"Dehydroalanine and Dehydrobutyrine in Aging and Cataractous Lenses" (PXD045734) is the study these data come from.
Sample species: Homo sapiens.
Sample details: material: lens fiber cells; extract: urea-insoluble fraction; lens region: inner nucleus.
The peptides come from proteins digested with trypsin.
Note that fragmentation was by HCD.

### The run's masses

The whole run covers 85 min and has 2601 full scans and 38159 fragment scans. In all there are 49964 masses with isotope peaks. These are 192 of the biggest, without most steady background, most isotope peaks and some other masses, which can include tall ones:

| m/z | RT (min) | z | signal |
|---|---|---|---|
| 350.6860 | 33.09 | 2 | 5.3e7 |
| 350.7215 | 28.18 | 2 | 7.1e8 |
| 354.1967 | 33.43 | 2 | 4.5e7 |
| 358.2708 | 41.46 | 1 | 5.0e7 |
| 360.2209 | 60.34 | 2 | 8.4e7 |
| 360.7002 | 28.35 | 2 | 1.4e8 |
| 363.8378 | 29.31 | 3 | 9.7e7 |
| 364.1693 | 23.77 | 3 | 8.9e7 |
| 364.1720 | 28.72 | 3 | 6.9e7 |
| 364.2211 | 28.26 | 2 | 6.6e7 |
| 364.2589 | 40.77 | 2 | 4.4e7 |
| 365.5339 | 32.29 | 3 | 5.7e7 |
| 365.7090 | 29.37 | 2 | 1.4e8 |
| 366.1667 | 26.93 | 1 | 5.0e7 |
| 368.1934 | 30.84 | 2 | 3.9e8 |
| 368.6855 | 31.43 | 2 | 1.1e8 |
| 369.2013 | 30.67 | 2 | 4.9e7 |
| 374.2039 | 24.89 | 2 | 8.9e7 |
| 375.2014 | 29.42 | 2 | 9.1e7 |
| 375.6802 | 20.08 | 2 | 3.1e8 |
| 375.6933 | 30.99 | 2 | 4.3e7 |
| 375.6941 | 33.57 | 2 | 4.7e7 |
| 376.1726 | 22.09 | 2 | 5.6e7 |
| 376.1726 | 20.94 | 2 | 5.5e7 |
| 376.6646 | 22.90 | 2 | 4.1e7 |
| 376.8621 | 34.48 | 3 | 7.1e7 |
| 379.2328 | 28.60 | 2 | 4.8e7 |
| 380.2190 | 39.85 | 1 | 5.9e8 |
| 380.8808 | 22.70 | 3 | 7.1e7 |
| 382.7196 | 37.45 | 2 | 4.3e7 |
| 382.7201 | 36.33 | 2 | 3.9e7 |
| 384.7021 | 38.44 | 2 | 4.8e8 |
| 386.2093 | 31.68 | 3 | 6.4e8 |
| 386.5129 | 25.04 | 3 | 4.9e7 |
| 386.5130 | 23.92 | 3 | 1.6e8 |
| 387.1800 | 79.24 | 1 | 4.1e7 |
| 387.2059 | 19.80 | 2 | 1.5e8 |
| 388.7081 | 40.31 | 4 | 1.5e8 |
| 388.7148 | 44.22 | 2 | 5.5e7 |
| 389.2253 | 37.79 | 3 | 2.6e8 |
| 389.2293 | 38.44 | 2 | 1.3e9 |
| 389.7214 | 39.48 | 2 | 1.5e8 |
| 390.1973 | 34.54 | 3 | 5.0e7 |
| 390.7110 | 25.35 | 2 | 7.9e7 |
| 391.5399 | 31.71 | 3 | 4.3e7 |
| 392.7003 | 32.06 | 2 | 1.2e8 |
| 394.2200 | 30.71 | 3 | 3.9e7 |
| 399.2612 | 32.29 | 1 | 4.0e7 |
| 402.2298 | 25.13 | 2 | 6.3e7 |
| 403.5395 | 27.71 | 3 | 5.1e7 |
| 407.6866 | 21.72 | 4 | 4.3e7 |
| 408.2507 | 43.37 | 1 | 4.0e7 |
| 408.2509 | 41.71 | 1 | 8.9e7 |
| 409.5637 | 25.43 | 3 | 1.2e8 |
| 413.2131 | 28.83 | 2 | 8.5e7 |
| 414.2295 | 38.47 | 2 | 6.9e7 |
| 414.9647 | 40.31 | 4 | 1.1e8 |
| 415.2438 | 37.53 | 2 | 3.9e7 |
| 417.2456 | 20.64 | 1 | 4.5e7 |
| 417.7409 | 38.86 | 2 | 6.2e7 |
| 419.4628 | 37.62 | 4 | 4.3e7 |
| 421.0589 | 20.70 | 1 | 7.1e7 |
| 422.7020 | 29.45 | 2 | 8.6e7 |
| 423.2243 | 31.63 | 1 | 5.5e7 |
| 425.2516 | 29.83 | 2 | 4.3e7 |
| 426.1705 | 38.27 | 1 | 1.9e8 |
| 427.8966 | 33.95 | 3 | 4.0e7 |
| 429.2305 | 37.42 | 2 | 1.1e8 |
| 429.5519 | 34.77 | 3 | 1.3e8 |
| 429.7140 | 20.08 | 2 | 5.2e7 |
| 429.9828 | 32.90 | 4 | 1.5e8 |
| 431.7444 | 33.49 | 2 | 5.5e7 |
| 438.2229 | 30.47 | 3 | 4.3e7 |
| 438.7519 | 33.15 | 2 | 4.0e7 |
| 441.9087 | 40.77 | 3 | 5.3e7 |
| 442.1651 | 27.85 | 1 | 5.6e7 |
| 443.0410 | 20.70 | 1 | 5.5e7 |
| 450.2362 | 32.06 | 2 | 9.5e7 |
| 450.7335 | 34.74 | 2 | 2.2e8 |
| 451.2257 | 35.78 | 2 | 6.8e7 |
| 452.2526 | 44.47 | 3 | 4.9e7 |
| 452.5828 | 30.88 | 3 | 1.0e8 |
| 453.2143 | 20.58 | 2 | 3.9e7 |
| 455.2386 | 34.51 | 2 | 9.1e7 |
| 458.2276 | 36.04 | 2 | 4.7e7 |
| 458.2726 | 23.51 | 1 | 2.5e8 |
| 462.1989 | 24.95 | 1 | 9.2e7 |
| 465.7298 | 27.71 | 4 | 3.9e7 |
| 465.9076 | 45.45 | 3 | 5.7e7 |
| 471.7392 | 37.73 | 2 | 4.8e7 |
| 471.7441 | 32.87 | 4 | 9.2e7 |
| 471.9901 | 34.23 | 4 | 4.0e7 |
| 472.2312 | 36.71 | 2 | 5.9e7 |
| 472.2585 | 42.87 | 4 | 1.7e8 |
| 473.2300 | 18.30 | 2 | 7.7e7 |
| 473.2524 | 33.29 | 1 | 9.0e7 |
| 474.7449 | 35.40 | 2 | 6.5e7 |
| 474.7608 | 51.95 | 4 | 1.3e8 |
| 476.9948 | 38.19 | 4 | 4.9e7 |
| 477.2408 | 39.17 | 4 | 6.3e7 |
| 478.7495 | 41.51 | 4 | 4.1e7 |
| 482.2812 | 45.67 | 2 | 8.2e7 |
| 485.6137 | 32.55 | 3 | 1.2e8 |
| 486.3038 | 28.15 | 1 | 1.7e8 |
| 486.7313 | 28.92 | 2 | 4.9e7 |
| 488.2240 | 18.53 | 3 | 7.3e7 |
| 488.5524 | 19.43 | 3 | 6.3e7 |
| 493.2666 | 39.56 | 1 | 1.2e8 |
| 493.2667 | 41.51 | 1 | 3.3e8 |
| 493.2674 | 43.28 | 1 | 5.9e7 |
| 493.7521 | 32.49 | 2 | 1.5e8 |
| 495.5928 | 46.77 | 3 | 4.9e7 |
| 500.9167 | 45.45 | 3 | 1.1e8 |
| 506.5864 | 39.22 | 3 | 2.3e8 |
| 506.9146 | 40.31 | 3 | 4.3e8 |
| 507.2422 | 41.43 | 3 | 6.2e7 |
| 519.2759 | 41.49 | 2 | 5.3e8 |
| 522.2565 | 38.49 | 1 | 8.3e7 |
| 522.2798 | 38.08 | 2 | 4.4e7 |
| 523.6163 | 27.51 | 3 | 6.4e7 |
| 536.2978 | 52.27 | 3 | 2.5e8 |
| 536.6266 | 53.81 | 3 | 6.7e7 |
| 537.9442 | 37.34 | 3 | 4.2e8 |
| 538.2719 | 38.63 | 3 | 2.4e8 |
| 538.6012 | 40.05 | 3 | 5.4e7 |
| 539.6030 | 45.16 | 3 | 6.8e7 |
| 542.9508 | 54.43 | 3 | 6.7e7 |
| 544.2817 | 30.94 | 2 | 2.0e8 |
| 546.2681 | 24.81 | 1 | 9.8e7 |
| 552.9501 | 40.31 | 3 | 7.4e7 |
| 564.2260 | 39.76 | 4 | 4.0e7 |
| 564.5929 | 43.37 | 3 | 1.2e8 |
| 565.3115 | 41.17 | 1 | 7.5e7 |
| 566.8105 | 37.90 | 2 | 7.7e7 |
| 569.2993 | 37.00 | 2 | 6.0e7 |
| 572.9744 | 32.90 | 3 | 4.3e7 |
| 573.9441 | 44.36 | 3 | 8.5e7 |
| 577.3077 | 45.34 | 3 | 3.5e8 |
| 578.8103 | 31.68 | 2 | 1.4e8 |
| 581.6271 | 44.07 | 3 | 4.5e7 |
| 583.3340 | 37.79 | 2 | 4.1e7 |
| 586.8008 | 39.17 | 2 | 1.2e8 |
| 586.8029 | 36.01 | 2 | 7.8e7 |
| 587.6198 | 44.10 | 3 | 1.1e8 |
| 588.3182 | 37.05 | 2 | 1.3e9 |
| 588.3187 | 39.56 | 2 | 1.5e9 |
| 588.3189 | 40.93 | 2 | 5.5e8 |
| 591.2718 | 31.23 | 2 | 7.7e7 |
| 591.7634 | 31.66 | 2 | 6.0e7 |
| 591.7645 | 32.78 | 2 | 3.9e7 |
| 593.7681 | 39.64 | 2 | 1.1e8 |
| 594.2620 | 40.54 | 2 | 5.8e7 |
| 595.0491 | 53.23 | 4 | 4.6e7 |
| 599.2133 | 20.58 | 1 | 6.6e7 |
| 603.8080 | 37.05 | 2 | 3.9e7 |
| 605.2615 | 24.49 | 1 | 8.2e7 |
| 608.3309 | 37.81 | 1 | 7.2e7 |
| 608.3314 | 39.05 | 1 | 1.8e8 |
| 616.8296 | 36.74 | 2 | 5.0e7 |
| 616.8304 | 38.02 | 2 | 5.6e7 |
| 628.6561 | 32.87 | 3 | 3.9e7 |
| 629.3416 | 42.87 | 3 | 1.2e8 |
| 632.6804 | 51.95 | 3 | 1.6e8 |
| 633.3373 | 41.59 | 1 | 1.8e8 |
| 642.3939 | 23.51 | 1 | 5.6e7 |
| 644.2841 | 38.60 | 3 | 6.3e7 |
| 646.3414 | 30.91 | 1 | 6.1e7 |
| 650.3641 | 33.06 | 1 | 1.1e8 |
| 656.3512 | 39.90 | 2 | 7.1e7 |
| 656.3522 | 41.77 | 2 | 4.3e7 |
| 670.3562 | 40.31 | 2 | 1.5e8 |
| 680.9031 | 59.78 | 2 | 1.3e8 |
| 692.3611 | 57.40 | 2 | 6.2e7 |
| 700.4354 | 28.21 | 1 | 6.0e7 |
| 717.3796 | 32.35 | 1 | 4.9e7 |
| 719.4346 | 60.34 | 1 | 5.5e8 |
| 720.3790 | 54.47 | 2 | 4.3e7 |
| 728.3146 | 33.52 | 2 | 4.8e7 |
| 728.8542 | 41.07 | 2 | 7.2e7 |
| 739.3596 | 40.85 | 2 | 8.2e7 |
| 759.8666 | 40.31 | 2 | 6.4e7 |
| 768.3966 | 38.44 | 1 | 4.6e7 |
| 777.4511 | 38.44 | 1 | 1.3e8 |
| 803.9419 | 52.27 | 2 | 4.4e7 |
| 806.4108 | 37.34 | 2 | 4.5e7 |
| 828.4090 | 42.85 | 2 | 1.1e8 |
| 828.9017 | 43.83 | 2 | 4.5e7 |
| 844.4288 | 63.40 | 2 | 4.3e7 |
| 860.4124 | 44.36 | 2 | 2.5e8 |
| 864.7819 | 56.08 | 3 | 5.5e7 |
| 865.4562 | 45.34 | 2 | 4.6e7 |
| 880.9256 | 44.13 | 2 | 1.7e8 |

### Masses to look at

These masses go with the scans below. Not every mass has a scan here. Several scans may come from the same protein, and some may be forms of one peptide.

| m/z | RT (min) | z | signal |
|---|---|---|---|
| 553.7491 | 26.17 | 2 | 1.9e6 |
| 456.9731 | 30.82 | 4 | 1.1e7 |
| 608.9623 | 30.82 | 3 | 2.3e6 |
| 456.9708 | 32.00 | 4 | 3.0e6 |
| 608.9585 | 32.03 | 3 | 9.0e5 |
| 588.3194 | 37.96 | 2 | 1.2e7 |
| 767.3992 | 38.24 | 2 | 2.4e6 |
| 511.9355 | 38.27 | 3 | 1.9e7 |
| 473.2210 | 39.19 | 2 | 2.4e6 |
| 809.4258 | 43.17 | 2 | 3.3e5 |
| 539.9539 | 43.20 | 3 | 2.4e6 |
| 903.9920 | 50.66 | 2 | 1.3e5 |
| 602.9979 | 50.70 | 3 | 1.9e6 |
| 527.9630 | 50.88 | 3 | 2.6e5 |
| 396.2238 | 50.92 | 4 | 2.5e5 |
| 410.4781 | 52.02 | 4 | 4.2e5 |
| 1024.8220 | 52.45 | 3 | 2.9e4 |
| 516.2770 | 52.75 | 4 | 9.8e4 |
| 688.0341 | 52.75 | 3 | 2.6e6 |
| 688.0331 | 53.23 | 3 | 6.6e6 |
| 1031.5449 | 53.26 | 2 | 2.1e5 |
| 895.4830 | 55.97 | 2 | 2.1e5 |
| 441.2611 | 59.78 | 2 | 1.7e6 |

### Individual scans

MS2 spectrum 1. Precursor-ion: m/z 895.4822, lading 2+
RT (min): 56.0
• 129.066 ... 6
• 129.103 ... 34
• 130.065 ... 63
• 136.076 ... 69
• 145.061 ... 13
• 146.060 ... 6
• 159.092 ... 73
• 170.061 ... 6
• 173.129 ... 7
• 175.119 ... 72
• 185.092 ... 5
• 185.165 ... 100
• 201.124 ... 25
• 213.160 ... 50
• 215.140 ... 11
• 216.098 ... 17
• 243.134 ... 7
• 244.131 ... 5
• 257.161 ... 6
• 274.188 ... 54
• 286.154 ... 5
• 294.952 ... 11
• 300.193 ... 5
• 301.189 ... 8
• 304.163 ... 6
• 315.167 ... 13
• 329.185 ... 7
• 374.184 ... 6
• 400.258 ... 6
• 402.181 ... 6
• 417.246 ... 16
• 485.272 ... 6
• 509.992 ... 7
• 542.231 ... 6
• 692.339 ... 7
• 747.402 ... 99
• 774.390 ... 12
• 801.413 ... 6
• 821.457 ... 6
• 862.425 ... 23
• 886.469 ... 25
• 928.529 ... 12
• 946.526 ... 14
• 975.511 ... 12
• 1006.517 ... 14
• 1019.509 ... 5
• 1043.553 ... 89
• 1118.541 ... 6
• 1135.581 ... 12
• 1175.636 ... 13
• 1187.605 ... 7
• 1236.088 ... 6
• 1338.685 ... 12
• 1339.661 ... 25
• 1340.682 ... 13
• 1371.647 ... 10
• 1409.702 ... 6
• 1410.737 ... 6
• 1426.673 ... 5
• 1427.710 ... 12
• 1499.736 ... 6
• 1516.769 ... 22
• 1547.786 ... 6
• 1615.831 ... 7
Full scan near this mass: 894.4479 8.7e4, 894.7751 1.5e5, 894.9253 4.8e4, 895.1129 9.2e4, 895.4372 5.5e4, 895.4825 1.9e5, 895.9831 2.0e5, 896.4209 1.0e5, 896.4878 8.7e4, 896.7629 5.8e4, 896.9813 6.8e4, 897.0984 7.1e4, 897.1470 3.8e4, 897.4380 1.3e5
Ranked matches:
* (pyro)-QSLFRTVLDSGISEVR (fairly high, 90%)
Protein: Alpha-crystallin A chain (CRYAA, P02489)
Fragment matches: 747.402 -> y7; 1043.553 -> b9; 175.119 -> y1; 274.188 -> y2; 886.469 -> parent-18(2+); 862.425 -> y8; 1516.769 -> b14; 1175.636 -> y11; 928.529 -> b8; 975.511 -> y9; 1615.831 -> b15; 1187.605 -> b11; 257.161 -> y2-17; 1499.736 -> b14-17

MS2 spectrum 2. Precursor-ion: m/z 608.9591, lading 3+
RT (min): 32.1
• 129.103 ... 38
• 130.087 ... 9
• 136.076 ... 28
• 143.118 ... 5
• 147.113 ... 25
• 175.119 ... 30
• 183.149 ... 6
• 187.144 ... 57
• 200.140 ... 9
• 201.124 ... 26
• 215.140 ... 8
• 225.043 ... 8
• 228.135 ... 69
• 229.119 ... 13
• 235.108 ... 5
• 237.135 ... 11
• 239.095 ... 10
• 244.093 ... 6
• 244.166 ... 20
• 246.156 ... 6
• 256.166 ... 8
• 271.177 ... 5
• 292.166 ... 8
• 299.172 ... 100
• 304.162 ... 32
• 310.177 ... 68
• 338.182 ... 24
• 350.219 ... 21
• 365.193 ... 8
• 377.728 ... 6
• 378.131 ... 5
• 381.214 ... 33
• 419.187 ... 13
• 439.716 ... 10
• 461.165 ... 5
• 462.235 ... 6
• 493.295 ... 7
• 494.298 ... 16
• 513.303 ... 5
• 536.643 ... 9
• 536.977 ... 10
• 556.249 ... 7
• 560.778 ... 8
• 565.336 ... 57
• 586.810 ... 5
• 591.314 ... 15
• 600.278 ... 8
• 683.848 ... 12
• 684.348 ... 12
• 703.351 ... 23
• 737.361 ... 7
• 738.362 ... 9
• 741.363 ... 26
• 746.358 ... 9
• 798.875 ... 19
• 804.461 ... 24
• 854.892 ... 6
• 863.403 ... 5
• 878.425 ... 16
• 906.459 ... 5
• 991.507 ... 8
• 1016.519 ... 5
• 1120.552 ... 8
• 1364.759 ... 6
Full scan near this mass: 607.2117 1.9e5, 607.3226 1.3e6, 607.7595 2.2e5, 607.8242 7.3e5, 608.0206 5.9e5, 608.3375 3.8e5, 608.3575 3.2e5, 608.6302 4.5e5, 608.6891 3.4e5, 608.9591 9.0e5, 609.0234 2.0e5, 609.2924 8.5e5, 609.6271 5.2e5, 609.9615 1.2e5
Ranked matches:
* VQ(deam)DDFVEIHGKHN(deam)ER (fairly high, 85%)
* VQDDFVEIHGKHN(deam)ER at M+1 (very low, 15%)
Either deamidation, or the instrument picked a heavier isotope.
Protein: Alpha-crystallin A chain (CRYAA, P02489)
Fragment matches (best match): 304.162 -> y2; 175.119 -> y1; 201.124 -> a2; 741.363 -> y6; 798.875 -> y13(2+); 878.425 -> y7; 229.119 -> b2; 419.187 -> y3; 684.348 -> y5; 683.848 -> y11(2+); 439.716 -> y7(2+); 560.778 -> y9(2+); 1120.552 -> y9; 991.507 -> y8; 556.249 -> y4; 378.131 -> DDF internal; 863.403 -> y14(2+)

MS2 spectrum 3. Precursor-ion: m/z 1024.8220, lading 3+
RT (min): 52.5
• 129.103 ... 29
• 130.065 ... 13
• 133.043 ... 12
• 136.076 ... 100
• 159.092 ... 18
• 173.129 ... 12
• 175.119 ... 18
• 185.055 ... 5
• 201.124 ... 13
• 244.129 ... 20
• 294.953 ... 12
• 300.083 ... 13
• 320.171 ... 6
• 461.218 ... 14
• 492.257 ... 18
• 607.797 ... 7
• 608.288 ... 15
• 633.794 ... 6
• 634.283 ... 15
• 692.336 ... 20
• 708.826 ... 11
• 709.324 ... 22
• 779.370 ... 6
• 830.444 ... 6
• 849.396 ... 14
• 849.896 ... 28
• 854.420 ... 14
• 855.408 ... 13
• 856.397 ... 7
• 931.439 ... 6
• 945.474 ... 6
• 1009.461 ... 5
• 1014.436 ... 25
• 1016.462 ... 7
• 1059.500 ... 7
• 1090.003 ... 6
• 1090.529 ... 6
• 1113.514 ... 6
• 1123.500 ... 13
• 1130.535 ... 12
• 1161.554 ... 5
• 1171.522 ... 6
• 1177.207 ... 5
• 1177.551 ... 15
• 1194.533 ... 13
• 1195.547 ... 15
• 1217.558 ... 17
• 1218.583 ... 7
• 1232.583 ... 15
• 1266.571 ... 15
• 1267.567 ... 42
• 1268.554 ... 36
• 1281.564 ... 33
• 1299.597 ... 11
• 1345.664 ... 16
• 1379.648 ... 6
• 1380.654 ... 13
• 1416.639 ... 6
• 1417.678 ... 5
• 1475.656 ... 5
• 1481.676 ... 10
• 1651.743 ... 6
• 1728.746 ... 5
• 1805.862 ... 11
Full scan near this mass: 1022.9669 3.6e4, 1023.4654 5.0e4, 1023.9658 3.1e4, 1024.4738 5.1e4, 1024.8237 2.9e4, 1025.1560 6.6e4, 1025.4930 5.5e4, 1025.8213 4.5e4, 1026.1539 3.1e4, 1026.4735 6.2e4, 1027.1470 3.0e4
Ranked matches:
* YRLPSNVDQSALSC(cam)SLSAD(-h2o)GM(ox)LTFC(cam)GPK (very low, 35%)
Protein: Alpha-crystallin A chain (CRYAA, P02489), if the peptide is right
Fragment matches: 136.076 -> Y immonium; 1281.564 -> y12; 129.103 -> y1-18; 709.324 -> y6; 1217.558 -> y12-64; 608.288 -> y5; 461.218 -> y4; 1123.500 -> y10; 1194.533 -> y11; 133.043 -> C(cam) immonium; 1130.535 -> y11-64; 1481.676 -> y14; 1059.500 -> y10-64; 607.797 -> b11-17(2+); 1171.522 -> y22(2+); 931.439 -> b17-17(2+); 945.474 -> b8; 830.444 -> b7; 320.171 -> b2; 1728.746 -> y16; 1009.461 -> y9-17; 1417.678 -> y14-64

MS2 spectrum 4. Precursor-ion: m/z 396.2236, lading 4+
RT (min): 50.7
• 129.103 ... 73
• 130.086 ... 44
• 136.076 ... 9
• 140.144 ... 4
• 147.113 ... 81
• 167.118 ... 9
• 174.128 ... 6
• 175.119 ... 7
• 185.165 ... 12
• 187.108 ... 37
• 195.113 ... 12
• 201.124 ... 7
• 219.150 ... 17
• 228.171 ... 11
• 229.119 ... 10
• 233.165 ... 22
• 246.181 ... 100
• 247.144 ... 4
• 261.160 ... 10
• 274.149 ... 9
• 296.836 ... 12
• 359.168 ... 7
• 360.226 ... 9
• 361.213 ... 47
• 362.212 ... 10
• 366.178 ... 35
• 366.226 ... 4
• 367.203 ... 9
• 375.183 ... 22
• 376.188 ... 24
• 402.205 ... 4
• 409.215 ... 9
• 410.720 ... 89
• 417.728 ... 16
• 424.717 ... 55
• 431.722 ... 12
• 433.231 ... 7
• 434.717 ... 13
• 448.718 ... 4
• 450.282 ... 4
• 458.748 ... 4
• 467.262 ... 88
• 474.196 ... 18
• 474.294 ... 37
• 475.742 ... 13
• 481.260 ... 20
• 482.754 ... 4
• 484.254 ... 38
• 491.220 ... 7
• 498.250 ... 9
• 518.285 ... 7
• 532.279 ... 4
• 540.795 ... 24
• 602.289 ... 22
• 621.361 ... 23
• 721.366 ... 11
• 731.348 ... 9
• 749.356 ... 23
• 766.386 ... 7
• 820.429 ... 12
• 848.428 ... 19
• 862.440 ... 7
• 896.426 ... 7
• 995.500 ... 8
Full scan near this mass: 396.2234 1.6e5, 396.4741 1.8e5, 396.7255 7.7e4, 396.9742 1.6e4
Ranked matches:
* SDRDKFVIFLDVK (high, 99%)
Protein: Alpha-crystallin A chain (CRYAA, P02489)
Fragment matches: 246.181 -> y2; 147.113 -> y1; 129.103 -> y1-18; 424.717 -> b7(2+); 130.086 -> y1-17; 474.294 -> y4; 366.178 -> b6-18(2+); 376.188 -> FLD internal; 621.361 -> y5; 749.356 -> b6; 375.183 -> b6(2+); 233.165 -> IF-28 internal; 602.289 -> b5; 481.260 -> b8(2+); 848.428 -> b7; 474.196 -> b4; 219.150 -> FV-28 internal; 820.429 -> a7; 228.171 -> y2-18; 721.366 -> a6; 229.119 -> LD internal; 261.160 -> IF internal; 360.226 -> FVI internal; 731.348 -> b6-18; 201.124 -> LD-28 internal; 359.168 -> b3; 247.144 -> FV internal

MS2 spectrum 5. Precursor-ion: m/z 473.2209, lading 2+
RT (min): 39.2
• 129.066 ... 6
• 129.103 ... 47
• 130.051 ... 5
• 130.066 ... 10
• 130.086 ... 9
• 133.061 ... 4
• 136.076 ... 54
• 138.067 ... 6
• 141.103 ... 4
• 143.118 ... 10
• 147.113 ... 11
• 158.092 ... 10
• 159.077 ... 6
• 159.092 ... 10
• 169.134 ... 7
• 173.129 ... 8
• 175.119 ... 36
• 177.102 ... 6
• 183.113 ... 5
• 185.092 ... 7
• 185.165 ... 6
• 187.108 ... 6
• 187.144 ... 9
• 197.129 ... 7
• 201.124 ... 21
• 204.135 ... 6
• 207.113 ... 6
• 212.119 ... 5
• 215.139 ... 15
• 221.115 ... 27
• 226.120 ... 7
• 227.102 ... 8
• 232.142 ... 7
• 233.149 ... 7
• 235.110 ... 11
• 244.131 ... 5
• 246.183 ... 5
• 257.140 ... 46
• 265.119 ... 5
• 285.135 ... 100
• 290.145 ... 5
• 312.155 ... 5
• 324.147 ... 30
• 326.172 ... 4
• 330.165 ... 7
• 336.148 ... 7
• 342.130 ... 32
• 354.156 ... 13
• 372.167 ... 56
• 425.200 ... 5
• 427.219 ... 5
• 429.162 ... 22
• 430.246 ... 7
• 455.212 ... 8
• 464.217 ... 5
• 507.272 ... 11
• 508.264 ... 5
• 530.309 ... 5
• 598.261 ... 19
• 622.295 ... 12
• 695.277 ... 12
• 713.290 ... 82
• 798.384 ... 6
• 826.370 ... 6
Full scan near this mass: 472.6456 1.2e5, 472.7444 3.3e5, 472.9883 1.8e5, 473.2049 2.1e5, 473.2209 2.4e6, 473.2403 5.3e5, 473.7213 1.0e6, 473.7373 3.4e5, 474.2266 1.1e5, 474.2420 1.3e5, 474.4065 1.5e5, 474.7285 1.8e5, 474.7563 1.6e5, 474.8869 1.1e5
Ranked matches:
* HFSPEDLT (high, 98%)
Protein: Alpha-crystallin A chain (CRYAA, P02489)
Fragment matches: 285.135 -> b2; 713.290 -> b6; 372.167 -> b3; 257.140 -> a2; 342.130 -> PED internal; 429.162 -> SPED internal; 598.261 -> b5; 215.139 -> y2-18; 354.156 -> b3-18; 695.277 -> b6-18; 235.110 -> b4(2+); 455.212 -> PEDL internal; 227.102 -> PE internal; 233.149 -> y2; 330.165 -> y3-18; 185.092 -> SP internal; 826.370 -> b7; 464.217 -> parent-18(2+)

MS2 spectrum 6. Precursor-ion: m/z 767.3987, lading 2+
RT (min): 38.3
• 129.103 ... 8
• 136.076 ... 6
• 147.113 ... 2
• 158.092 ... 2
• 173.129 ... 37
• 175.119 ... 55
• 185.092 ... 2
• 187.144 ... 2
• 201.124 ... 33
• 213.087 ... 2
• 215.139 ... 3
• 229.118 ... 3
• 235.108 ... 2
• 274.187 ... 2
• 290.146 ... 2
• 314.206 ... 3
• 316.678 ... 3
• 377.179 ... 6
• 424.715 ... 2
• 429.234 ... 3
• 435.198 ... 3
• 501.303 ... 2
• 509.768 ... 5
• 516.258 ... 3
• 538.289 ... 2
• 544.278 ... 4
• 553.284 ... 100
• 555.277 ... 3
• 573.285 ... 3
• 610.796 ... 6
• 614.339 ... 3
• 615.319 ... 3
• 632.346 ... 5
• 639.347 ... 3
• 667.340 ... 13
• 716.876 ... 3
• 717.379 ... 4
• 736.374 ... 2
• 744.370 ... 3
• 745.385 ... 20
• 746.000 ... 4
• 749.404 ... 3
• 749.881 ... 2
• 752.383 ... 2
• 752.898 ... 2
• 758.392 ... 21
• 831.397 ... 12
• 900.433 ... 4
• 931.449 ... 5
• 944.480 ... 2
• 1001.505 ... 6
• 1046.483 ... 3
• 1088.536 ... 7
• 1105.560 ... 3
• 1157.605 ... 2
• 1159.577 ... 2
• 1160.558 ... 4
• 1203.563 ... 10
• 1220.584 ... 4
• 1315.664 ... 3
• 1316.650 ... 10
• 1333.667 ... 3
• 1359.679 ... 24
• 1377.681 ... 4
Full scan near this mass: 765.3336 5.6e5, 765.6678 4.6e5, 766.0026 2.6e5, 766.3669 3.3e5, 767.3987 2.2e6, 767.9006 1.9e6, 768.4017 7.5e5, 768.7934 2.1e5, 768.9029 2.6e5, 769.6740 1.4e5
Ranked matches:
* TVLDSGISEVRSDR (high, 99%)
Protein: Alpha-crystallin A chain (CRYAA, P02489)
Fragment matches: 553.284 -> y10(2+); 175.119 -> y1; 173.129 -> a2; 201.124 -> b2; 1359.679 -> b13; 758.392 -> parent-18(2+); 667.340 -> y12(2+); 831.397 -> y7-17; 1316.650 -> y12-17; 1203.563 -> y11-17; 1088.536 -> y10-17; 377.179 -> y3; 1001.505 -> b10; 610.796 -> y11(2+); 509.768 -> y9(2+); 632.346 -> y5; 544.278 -> y10-18(2+); 1220.584 -> y11; 717.379 -> y13(2+) isotope; 314.206 -> b3; 229.118 -> LD internal; 615.319 -> y5-17; 573.285 -> b6; 429.234 -> b4; 1333.667 -> y12; 555.277 -> b6-18; 744.370 -> y6-17; 1105.560 -> y10; 614.339 -> y5-18; 716.876 -> y13(2+); 1315.664 -> y12-18; 944.480 -> y8-17; 158.092 -> y1-17; 1157.605 -> b11; 290.146 -> y2; 424.715 -> y7(2+)

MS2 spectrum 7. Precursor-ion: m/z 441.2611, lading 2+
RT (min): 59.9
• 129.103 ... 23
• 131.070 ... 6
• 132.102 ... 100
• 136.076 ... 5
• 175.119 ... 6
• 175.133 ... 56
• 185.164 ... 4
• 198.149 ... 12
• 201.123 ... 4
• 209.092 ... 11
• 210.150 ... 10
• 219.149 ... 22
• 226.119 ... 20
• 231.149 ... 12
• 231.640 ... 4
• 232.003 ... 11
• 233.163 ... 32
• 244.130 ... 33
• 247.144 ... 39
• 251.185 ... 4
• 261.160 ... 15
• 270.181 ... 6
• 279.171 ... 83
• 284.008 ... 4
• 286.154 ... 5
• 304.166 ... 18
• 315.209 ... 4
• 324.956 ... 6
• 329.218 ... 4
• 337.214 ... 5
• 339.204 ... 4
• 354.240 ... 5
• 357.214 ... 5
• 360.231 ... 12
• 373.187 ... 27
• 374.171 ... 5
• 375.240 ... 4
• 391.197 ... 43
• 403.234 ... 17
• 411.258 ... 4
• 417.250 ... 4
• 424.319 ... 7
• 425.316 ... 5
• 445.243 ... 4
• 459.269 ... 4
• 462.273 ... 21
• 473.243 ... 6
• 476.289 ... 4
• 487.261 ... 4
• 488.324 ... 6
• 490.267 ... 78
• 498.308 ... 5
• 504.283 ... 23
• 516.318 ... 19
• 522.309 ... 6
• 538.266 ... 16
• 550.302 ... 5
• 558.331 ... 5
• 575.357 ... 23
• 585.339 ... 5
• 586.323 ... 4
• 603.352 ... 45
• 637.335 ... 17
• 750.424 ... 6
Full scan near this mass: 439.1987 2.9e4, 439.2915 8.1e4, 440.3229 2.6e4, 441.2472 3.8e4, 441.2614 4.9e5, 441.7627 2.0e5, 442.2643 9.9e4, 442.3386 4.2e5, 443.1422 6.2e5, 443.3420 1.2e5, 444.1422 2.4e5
Ranked matches:
* DKFVIFL (high, 98%)
Protein: Alpha-crystallin A chain (CRYAA, P02489)
Fragment matches: 132.102 -> y1; 279.171 -> y2; 490.267 -> b4; 603.352 -> b5; 391.197 -> b3; 247.144 -> FV internal; 244.130 -> b2; 373.187 -> b3-18; 575.357 -> a5; 219.149 -> FV-28 internal; 462.273 -> a4; 226.119 -> b2-18; 261.160 -> y2-18; 360.231 -> FVI internal; 473.243 -> b4-17; 488.324 -> KFVI internal; 750.424 -> b6; 585.339 -> b5-18; 374.171 -> b3-17; 375.240 -> KFV internal; 586.323 -> b5-17

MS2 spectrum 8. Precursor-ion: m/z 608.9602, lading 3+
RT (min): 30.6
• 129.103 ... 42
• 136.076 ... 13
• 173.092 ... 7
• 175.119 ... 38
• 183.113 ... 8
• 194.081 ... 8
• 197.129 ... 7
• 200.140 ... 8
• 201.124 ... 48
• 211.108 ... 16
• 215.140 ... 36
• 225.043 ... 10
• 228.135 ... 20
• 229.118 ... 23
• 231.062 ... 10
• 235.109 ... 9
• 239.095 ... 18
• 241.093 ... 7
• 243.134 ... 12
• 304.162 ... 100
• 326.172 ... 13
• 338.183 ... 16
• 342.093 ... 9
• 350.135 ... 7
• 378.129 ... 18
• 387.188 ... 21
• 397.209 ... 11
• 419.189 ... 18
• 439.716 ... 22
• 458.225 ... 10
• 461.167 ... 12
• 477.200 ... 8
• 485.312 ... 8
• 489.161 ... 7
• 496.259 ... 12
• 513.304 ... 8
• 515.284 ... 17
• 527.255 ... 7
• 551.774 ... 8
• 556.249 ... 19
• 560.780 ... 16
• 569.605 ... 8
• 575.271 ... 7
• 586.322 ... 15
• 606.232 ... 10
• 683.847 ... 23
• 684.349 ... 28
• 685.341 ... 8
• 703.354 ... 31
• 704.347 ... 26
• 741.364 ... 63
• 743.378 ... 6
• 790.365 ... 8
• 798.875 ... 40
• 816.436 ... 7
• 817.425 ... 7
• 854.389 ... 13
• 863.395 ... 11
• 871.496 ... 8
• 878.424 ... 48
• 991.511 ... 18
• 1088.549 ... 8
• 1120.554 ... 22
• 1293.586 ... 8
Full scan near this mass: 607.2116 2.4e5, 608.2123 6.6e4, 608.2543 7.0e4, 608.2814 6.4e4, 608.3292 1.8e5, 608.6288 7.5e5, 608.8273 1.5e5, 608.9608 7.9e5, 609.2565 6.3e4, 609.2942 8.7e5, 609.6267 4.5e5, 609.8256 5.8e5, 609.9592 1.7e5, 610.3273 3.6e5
Ranked matches:
* VQDDFVEIHGKHN(deam)ER at M+1 (medium, 65%)
* VQ(deam)DDFVEIHGKHN(deam)ER (very low, 25%)
Either deamidation, or the instrument picked a heavier isotope.
Protein: Alpha-crystallin A chain (CRYAA, P02489)
Fragment matches (best match): 304.162 -> y2; 741.364 -> y6; 201.124 -> VE-28 internal; 878.424 -> y7; 798.875 -> y13(2+); 175.119 -> y1; 215.140 -> EI-28 internal; 703.354 -> b12(2+); 684.349 -> y5; 229.118 -> VE internal; 683.847 -> y11(2+); 1120.554 -> y9; 439.716 -> y7(2+); 228.135 -> b2; 556.249 -> y4; 378.129 -> DDF internal; 991.511 -> y8; 419.189 -> y3; 560.780 -> y9(2+); 211.108 -> b2-17; 854.389 -> y14-17(2+); 243.134 -> EI internal; 496.259 -> y8(2+); 231.062 -> DD internal; 551.774 -> y9-18(2+); 477.200 -> DDFV internal; 790.365 -> y13-17(2+); 200.140 -> a2

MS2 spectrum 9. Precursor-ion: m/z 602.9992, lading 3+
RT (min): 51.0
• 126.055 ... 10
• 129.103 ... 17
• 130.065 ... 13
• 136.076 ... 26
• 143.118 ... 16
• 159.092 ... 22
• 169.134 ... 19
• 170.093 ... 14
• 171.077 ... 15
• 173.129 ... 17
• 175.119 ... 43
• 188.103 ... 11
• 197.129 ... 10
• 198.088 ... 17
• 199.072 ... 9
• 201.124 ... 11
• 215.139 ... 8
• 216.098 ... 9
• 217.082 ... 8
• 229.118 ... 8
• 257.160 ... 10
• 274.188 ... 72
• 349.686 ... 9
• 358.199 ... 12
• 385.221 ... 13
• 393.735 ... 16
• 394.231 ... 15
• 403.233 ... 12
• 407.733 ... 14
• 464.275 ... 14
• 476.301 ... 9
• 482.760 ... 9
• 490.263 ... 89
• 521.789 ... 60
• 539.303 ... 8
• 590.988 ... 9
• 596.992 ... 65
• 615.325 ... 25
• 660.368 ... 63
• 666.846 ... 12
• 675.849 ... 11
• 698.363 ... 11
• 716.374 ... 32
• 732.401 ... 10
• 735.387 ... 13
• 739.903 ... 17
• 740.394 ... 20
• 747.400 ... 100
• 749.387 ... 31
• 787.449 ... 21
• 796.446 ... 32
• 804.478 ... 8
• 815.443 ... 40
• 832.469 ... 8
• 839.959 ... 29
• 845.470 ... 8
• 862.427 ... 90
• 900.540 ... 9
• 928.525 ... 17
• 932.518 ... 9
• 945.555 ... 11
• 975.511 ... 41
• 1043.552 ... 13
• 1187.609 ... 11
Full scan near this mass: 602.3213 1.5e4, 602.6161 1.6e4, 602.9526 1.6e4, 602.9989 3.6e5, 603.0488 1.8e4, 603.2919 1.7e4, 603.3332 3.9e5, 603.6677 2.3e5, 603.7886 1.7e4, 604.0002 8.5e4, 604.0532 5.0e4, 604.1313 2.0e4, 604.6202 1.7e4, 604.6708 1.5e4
Against scan 1, this peptide measures about 17.03 Da heavier. The peaks in common include scan 1's y1, y2, y7, y8 and y9. Moved by the same mass: scan 1's b8 to 945.555.
Ranked matches:
* QSLFRTVLDSGISEVR (high, 99%)
Protein: Alpha-crystallin A chain (CRYAA, P02489)
Fragment matches: 747.400 -> y7; 862.427 -> y8; 490.263 -> y4; 274.188 -> y2; 596.992 -> parent-18(3+); 660.368 -> y6; 521.789 -> b9-18(2+); 175.119 -> y1; 975.511 -> y9; 815.443 -> b7-17; 716.374 -> b6-17; 796.446 -> y14(2+); 839.959 -> y15(2+); 615.325 -> b5-17; 928.525 -> b8-17; 739.903 -> y13(2+); 198.088 -> b2-18; 173.129 -> SL-28 internal; 407.733 -> b7-18(2+); 464.275 -> b8-18(2+); 1043.552 -> b9-17; 385.221 -> y3-18; 403.233 -> y3; 358.199 -> b6-18(2+); 201.124 -> SL internal; 1187.609 -> b11-17; 945.555 -> b8; 188.103 -> a2; 257.160 -> y2-17; 216.098 -> b2; 199.072 -> b2-17; 832.469 -> b7; 217.082 -> SE internal; 229.118 -> LD internal; 804.478 -> a7

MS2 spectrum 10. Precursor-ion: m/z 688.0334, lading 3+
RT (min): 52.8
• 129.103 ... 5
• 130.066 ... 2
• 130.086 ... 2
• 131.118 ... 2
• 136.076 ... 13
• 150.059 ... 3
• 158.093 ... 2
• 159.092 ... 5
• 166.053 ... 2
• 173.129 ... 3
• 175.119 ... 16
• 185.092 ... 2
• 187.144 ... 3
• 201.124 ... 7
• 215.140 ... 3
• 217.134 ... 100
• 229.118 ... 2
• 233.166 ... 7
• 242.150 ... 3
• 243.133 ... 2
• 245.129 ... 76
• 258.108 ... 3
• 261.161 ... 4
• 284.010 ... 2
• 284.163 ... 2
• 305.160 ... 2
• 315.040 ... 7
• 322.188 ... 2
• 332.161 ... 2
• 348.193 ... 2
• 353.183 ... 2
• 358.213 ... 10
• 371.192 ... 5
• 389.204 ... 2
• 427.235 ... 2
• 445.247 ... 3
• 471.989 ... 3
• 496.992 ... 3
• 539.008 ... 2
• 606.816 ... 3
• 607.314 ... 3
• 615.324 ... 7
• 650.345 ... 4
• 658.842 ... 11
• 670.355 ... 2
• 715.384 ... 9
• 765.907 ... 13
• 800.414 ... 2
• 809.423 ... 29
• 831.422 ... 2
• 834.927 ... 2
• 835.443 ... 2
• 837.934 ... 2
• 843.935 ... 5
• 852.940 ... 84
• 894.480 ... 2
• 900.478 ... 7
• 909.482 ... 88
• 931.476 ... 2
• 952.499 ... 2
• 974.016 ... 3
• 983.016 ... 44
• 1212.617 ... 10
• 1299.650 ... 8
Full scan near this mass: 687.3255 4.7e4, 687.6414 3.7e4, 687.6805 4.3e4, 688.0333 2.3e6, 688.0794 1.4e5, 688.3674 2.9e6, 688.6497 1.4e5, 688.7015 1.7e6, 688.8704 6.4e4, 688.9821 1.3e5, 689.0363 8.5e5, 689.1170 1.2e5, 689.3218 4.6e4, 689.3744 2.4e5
Ranked matches:
* PFLSSTISPYYRQSLFR (high, 99%)
Protein: Alpha-crystallin A chain (CRYAA, P02489)
Fragment matches: 217.134 -> a2; 909.482 -> y15(2+); 852.940 -> y14(2+); 245.129 -> b2; 983.016 -> y16(2+); 809.423 -> y13(2+); 175.119 -> y1; 765.907 -> y12(2+); 136.076 -> Y immonium; 658.842 -> y10(2+); 358.213 -> b3; 1212.617 -> y9-17; 715.384 -> y11(2+); 1299.650 -> y10-17; 233.166 -> FL-28 internal; 201.124 -> LS internal; 900.478 -> y15-18(2+); 615.324 -> y9(2+); 843.935 -> y14-18(2+); 261.161 -> FL internal; 445.247 -> b4; 173.129 -> LS-28 internal; 607.314 -> y9-17(2+) isotope; 215.140 -> TI internal; 606.816 -> y9-17(2+); 974.016 -> y16-18(2+); 187.144 -> TI-28 internal; 322.188 -> y2; 389.204 -> LSST internal; 800.414 -> y13-18(2+); 952.499 -> y7-17; 427.235 -> b4-18; 305.160 -> y2-17; 185.092 -> SP internal; 348.193 -> FLS internal; 158.093 -> y1-17

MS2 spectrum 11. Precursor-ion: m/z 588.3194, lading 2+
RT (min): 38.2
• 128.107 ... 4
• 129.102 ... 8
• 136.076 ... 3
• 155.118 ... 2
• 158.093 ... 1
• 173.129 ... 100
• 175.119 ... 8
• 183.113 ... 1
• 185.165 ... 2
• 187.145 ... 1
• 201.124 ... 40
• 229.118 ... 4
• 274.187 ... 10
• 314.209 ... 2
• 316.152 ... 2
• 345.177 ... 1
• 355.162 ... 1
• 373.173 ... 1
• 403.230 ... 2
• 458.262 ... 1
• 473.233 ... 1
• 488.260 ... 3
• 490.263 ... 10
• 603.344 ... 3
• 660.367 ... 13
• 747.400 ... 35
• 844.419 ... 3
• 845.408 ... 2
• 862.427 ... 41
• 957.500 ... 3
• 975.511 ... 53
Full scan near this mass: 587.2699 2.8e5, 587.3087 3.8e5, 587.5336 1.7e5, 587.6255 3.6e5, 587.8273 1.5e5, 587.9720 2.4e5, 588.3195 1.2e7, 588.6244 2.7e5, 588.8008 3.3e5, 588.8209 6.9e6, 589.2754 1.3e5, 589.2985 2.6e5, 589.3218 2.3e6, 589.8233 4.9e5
Compared with scan 6, the neutral mass is about 358.16 Da lighter. Recurring here: that scan's b2, b3 and y1. Moved by the same mass, divided by the ion's charge: that scan's y5 to 274.187 (y2 here), y10 to 747.400 (y7 here), y11 to 862.427 (y8 here), y12 to 975.511 (y9 here), y12(2+) to 488.260 (y9(2+) here).
Ranked matches:
* TVLDSGISEVR (high, 99%)
Protein: Alpha-crystallin A chain (CRYAA, P02489)
Fragment matches: 173.129 -> a2; 975.511 -> y9; 862.427 -> y8; 201.124 -> b2; 747.400 -> y7; 660.367 -> y6; 490.263 -> y4; 274.187 -> y2; 175.119 -> y1; 229.118 -> LD internal; 603.344 -> y5; 957.500 -> y9-18; 844.419 -> y8-18; 488.260 -> y9(2+); 403.230 -> y3; 845.408 -> y8-17; 316.152 -> LDS internal; 314.209 -> b3; 373.173 -> LDSG internal; 183.113 -> b2-18; 473.233 -> y4-17; 158.093 -> y1-17; 345.177 -> SGIS internal

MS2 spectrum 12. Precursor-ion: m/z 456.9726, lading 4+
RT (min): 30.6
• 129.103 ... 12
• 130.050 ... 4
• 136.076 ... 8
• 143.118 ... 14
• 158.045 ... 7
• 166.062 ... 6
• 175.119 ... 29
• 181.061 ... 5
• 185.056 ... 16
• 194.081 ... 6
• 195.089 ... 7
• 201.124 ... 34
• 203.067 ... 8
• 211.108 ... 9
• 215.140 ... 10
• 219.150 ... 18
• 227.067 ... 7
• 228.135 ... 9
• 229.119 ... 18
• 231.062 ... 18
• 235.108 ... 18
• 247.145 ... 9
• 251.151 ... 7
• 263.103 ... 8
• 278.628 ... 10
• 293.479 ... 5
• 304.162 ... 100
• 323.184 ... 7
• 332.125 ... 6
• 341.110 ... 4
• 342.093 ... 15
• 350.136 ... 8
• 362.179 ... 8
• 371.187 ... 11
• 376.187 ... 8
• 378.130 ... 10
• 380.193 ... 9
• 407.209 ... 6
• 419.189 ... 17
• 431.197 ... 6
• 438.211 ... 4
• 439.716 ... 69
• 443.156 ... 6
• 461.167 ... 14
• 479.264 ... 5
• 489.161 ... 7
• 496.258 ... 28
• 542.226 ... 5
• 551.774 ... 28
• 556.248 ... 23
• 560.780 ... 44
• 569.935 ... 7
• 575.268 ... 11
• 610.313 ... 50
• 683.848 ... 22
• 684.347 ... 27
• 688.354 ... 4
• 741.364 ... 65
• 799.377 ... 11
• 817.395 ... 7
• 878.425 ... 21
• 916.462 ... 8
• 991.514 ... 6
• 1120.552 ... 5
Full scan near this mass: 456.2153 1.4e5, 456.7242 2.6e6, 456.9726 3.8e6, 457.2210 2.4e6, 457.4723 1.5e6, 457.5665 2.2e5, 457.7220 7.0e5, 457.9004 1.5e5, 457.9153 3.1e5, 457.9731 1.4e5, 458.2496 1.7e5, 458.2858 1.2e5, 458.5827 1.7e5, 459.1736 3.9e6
Ranked matches:
* VQDDFVEIHGKHN(deam)ER at M+1 (fairly high, 85%)
Protein: Alpha-crystallin A chain (CRYAA, P02489)
Fragment matches: 304.162 -> y2; 439.716 -> y7(2+); 741.364 -> y6; 610.313 -> y10(2+); 560.780 -> y9(2+); 201.124 -> VE-28 internal; 175.119 -> y1; 551.774 -> y9-18(2+); 496.258 -> y8(2+); 684.347 -> y5; 556.248 -> y4; 683.848 -> y11(2+); 878.425 -> y7; 229.119 -> VE internal; 235.108 -> DF-28 internal; 231.062 -> DD internal; 219.150 -> FV-28 internal; 419.189 -> y3; 371.187 -> y6(2+); 278.628 -> y4(2+); 378.130 -> DDF internal; 380.193 -> EIH internal; 228.135 -> b2; 211.108 -> b2-17; 247.145 -> FV internal; 376.187 -> FVE internal; 203.067 -> DD-28 internal; 362.179 -> y6-18(2+); 263.103 -> DF internal; 195.089 -> HG internal; 251.151 -> IH internal; 323.184 -> HGK internal; 991.514 -> y8; 407.209 -> y10(3+); 293.479 -> y7(3+); 1120.552 -> y9; 479.264 -> VEIH internal; 438.211 -> GKHN(deam) internal

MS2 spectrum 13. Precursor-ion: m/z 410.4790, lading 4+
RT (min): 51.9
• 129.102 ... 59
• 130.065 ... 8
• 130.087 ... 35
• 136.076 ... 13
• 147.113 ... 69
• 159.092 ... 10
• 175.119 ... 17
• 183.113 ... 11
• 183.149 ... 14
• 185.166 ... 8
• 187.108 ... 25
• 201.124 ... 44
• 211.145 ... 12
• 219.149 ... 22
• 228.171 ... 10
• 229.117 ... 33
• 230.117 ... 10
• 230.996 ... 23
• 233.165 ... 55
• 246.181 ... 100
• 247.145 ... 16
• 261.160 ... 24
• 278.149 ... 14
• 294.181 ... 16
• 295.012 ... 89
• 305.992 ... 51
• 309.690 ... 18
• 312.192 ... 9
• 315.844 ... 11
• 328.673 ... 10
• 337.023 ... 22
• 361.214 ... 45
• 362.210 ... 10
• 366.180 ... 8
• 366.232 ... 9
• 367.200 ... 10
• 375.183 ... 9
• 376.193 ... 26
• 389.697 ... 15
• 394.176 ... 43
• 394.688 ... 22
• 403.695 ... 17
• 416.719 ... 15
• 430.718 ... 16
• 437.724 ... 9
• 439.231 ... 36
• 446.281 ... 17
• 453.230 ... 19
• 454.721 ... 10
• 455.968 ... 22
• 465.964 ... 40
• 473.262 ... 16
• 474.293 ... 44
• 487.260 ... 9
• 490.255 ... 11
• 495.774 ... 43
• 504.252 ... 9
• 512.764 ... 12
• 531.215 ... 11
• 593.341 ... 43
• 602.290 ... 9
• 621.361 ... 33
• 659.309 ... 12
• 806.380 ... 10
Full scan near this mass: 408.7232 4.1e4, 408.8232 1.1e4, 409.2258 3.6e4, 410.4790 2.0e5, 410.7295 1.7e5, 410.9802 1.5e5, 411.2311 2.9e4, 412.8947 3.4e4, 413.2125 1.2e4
Ranked matches:
* (cam)-SDRDKFVIFLDVK (very low, 35%)
* SDRD(cam)KFVIFLDVK (very low, 15%)
* SD(cam)RDKFVIFLDVK (very low, 15%)
Localization is not certain.
Protein: Alpha-crystallin A chain (CRYAA, P02489), if the peptide is right
Fragment matches (best match): 246.181 -> y2; 147.113 -> y1; 129.102 -> y1-18; 474.293 -> y4; 130.087 -> y1-17; 621.361 -> y5; 394.688 -> b6-18(2+); 453.230 -> b7(2+); 403.695 -> b6(2+); 659.309 -> b5; 531.215 -> b4; 228.171 -> y2-18; 806.380 -> b6

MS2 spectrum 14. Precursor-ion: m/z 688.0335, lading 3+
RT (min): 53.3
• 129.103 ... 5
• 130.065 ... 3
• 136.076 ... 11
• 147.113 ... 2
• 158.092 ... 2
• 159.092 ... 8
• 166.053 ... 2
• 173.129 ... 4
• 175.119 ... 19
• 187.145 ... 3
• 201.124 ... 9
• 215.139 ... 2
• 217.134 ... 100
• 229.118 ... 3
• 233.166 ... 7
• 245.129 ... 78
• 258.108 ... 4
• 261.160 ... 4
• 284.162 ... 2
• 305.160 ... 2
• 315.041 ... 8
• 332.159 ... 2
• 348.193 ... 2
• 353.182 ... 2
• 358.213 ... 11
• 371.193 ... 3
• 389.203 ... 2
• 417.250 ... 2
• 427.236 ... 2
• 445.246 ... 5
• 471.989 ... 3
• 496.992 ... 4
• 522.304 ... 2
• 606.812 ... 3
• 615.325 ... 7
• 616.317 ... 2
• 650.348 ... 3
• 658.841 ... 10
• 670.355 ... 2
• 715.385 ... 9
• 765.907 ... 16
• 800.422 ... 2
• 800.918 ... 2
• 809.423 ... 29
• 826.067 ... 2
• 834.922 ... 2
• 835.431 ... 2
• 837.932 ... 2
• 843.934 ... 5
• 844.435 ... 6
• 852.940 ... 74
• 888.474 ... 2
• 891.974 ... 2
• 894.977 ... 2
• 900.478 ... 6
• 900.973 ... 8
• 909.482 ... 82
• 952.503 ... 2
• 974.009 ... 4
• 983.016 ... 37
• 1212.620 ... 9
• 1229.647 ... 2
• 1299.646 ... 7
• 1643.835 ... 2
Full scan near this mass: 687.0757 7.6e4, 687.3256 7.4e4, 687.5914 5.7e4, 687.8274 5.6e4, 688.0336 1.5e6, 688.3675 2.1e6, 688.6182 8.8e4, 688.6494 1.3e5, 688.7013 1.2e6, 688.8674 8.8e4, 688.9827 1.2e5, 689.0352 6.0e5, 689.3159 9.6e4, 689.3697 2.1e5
Same precursor as scan 10. The peaks in common include that scan's y9(2+), y10(2+), y11(2+), y12(2+), y13(2+), y14(2+), y15(2+) and y16(2+).
Ranked matches:
* PFLSSTISPYYRQSLFR (high, 99%)
Protein: Alpha-crystallin A chain (CRYAA, P02489)
Fragment matches: 217.134 -> a2; 909.482 -> y15(2+); 245.129 -> b2; 852.940 -> y14(2+); 983.016 -> y16(2+); 809.423 -> y13(2+); 175.119 -> y1; 765.907 -> y12(2+); 358.213 -> b3; 136.076 -> Y immonium; 658.841 -> y10(2+); 1212.620 -> y9-17; 715.385 -> y11(2+); 201.124 -> LS internal; 900.973 -> y15-17(2+); 1299.646 -> y10-17; 233.166 -> FL-28 internal; 615.325 -> y9(2+); 844.435 -> y14-18(2+) isotope; 900.478 -> y15-18(2+); 843.934 -> y14-18(2+); 445.246 -> b4; 173.129 -> LS-28 internal; 261.160 -> FL internal; 974.009 -> y16-18(2+); 606.812 -> y9-17(2+); 187.145 -> TI-28 internal; 215.139 -> TI internal; 389.203 -> LSST internal; 348.193 -> FLS internal; 417.250 -> a4; 522.304 -> y4; 800.918 -> y13-18(2+) isotope; 305.160 -> y2-17; 952.503 -> y7-17; 1229.647 -> y9; 158.092 -> y1-17; 427.236 -> b4-18; 800.422 -> y13-18(2+)

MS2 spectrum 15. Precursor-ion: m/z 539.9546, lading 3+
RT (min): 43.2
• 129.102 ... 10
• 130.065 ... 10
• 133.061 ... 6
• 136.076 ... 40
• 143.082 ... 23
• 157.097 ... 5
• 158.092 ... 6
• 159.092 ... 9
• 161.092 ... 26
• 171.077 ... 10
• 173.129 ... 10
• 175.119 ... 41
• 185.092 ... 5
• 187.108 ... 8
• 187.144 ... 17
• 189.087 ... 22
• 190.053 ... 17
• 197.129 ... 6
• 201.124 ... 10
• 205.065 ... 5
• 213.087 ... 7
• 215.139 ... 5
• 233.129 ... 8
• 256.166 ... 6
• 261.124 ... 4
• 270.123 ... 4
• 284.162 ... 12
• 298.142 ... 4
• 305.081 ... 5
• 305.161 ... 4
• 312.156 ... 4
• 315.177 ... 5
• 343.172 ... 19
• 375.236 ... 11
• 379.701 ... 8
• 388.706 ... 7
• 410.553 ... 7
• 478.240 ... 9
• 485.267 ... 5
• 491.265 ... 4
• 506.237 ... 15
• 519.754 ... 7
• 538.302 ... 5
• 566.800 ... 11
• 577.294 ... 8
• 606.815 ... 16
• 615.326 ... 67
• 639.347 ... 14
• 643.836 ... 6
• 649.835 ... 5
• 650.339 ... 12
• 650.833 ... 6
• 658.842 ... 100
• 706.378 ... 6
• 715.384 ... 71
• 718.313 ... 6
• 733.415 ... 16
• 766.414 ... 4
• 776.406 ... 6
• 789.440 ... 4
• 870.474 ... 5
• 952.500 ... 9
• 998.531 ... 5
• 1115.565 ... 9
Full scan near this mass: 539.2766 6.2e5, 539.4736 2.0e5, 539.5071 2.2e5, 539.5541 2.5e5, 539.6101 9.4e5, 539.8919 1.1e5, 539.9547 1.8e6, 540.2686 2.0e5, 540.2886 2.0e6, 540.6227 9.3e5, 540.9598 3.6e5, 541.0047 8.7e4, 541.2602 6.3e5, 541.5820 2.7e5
Compared with scan 10, the neutral mass is about 444.24 Da lighter. The peaks in common include scan 10's y1, y9(2+), y10(2+) and y11(2+).
Ranked matches:
* STISPYYRQSLFR (high, 99%)
Protein: Alpha-crystallin A chain (CRYAA, P02489)
Fragment matches: 658.842 -> y10(2+); 715.384 -> y11(2+); 615.326 -> y9(2+); 175.119 -> y1; 136.076 -> Y immonium; 161.092 -> a2; 189.087 -> b2; 187.144 -> TI-28 internal; 606.815 -> y9-17(2+); 284.162 -> b3-18; 566.800 -> y8(2+); 201.124 -> IS internal; 173.129 -> IS-28 internal; 171.077 -> b2-18; 952.500 -> y7-17; 1115.565 -> y8-17; 233.129 -> PY-28 internal; 706.378 -> y11-18(2+); 158.092 -> y1-17; 197.129 -> TI-18 internal; 185.092 -> SP internal; 485.267 -> y7(2+); 157.097 -> SP-28 internal; 649.835 -> y10-18(2+); 215.139 -> TI internal; 789.440 -> y6-17; 261.124 -> PY internal; 305.161 -> y2-17

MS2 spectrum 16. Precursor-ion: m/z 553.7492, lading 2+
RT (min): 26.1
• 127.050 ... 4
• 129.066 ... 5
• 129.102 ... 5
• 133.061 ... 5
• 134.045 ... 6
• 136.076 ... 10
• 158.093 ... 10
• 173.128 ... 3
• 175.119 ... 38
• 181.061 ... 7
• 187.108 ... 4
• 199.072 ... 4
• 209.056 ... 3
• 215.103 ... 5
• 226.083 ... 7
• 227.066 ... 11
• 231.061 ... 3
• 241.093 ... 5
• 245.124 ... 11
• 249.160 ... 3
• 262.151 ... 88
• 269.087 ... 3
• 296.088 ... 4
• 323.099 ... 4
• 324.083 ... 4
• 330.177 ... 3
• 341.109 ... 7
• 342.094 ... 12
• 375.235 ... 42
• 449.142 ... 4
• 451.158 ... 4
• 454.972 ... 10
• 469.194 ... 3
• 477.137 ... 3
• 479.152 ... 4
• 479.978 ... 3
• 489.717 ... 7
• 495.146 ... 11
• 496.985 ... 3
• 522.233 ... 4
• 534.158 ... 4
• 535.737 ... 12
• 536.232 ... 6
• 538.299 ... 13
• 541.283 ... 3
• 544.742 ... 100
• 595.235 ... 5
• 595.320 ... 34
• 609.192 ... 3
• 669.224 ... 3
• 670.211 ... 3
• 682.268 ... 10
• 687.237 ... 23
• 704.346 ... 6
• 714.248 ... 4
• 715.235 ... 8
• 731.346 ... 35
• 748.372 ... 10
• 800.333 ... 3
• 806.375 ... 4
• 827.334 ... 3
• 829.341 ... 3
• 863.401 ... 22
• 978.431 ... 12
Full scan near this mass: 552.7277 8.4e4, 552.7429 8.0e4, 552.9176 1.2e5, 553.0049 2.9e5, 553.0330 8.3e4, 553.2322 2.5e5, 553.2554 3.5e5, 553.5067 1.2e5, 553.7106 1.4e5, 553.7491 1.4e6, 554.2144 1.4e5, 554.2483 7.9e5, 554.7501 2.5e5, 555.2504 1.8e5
Ranked matches:
* QDDH(ox)GYISR (fairly high, 90%)
Protein: Alpha-crystallin A chain (CRYAA, P02489)
Fragment matches: 544.742 -> parent-18(2+); 262.151 -> y2; 375.235 -> y3; 175.119 -> y1; 731.346 -> y6-17; 595.320 -> y5; 863.401 -> y7; 538.299 -> y4; 978.431 -> y8; 342.094 -> b3-17; 495.146 -> b4-17; 227.066 -> b2-17; 245.124 -> y2-17; 748.372 -> y6; 136.076 -> Y immonium; 158.093 -> y1-17; 715.235 -> b6-17; 489.717 -> y8(2+); 226.083 -> b2-18; 341.109 -> b3-18; 241.093 -> DH(ox)-28 internal; 714.248 -> b6-18; 269.087 -> DH(ox) internal; 231.061 -> DD internal; 827.334 -> b7-18

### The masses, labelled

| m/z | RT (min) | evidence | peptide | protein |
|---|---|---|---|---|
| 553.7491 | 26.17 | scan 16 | QDDH(ox)GYISR | CRYAA |
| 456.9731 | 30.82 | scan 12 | VQDDFVEIHGKHN(deam)ER at M+1 | CRYAA |
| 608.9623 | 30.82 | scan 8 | VQDDFVEIHGKHN(deam)ER at M+1 (uncertain) | CRYAA |
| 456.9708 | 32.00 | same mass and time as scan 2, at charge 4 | VQ(deam)DDFVEIHGKHN(deam)ER | CRYAA |
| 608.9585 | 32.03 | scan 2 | VQ(deam)DDFVEIHGKHN(deam)ER | CRYAA |
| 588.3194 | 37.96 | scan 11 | TVLDSGISEVR | CRYAA |
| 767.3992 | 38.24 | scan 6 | TVLDSGISEVRSDR | CRYAA |
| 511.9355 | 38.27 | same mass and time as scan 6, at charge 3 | TVLDSGISEVRSDR | CRYAA |
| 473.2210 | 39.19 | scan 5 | HFSPEDLT | CRYAA |
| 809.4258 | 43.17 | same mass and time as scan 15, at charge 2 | STISPYYRQSLFR | CRYAA |
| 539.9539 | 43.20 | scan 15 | STISPYYRQSLFR | CRYAA |
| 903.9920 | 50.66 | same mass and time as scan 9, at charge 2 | QSLFRTVLDSGISEVR | CRYAA |
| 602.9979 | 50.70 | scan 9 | QSLFRTVLDSGISEVR | CRYAA |
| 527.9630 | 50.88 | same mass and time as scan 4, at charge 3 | SDRDKFVIFLDVK | CRYAA |
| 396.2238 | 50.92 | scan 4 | SDRDKFVIFLDVK | CRYAA |
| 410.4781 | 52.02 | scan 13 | (cam)-SDRDKFVIFLDVK (only a guess) | CRYAA, if the peptide is right |
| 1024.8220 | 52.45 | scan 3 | YRLPSNVDQSALSC(cam)SLSAD(-h2o)GM(ox)LTFC(cam)GPK (only a guess) | CRYAA, if the peptide is right |
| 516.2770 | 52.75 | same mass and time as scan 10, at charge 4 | PFLSSTISPYYRQSLFR | CRYAA |
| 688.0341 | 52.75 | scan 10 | PFLSSTISPYYRQSLFR | CRYAA |
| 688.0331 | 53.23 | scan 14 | PFLSSTISPYYRQSLFR | CRYAA |
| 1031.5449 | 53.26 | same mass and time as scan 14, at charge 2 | PFLSSTISPYYRQSLFR | CRYAA |
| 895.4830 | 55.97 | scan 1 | (pyro)-QSLFRTVLDSGISEVR | CRYAA |
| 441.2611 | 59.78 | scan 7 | DKFVIFL | CRYAA |

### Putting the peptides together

- Scans 1, 2, 4, 5, 6, 7, 8, 9, 10, 11, 12, 14, 15 and 16: 10 peptides of Alpha-crystallin A chain (CRYAA, P02489). These scans cover residues 38-86 and 89-112 of its 173 residues. Scans 3 and 13 may belong here too.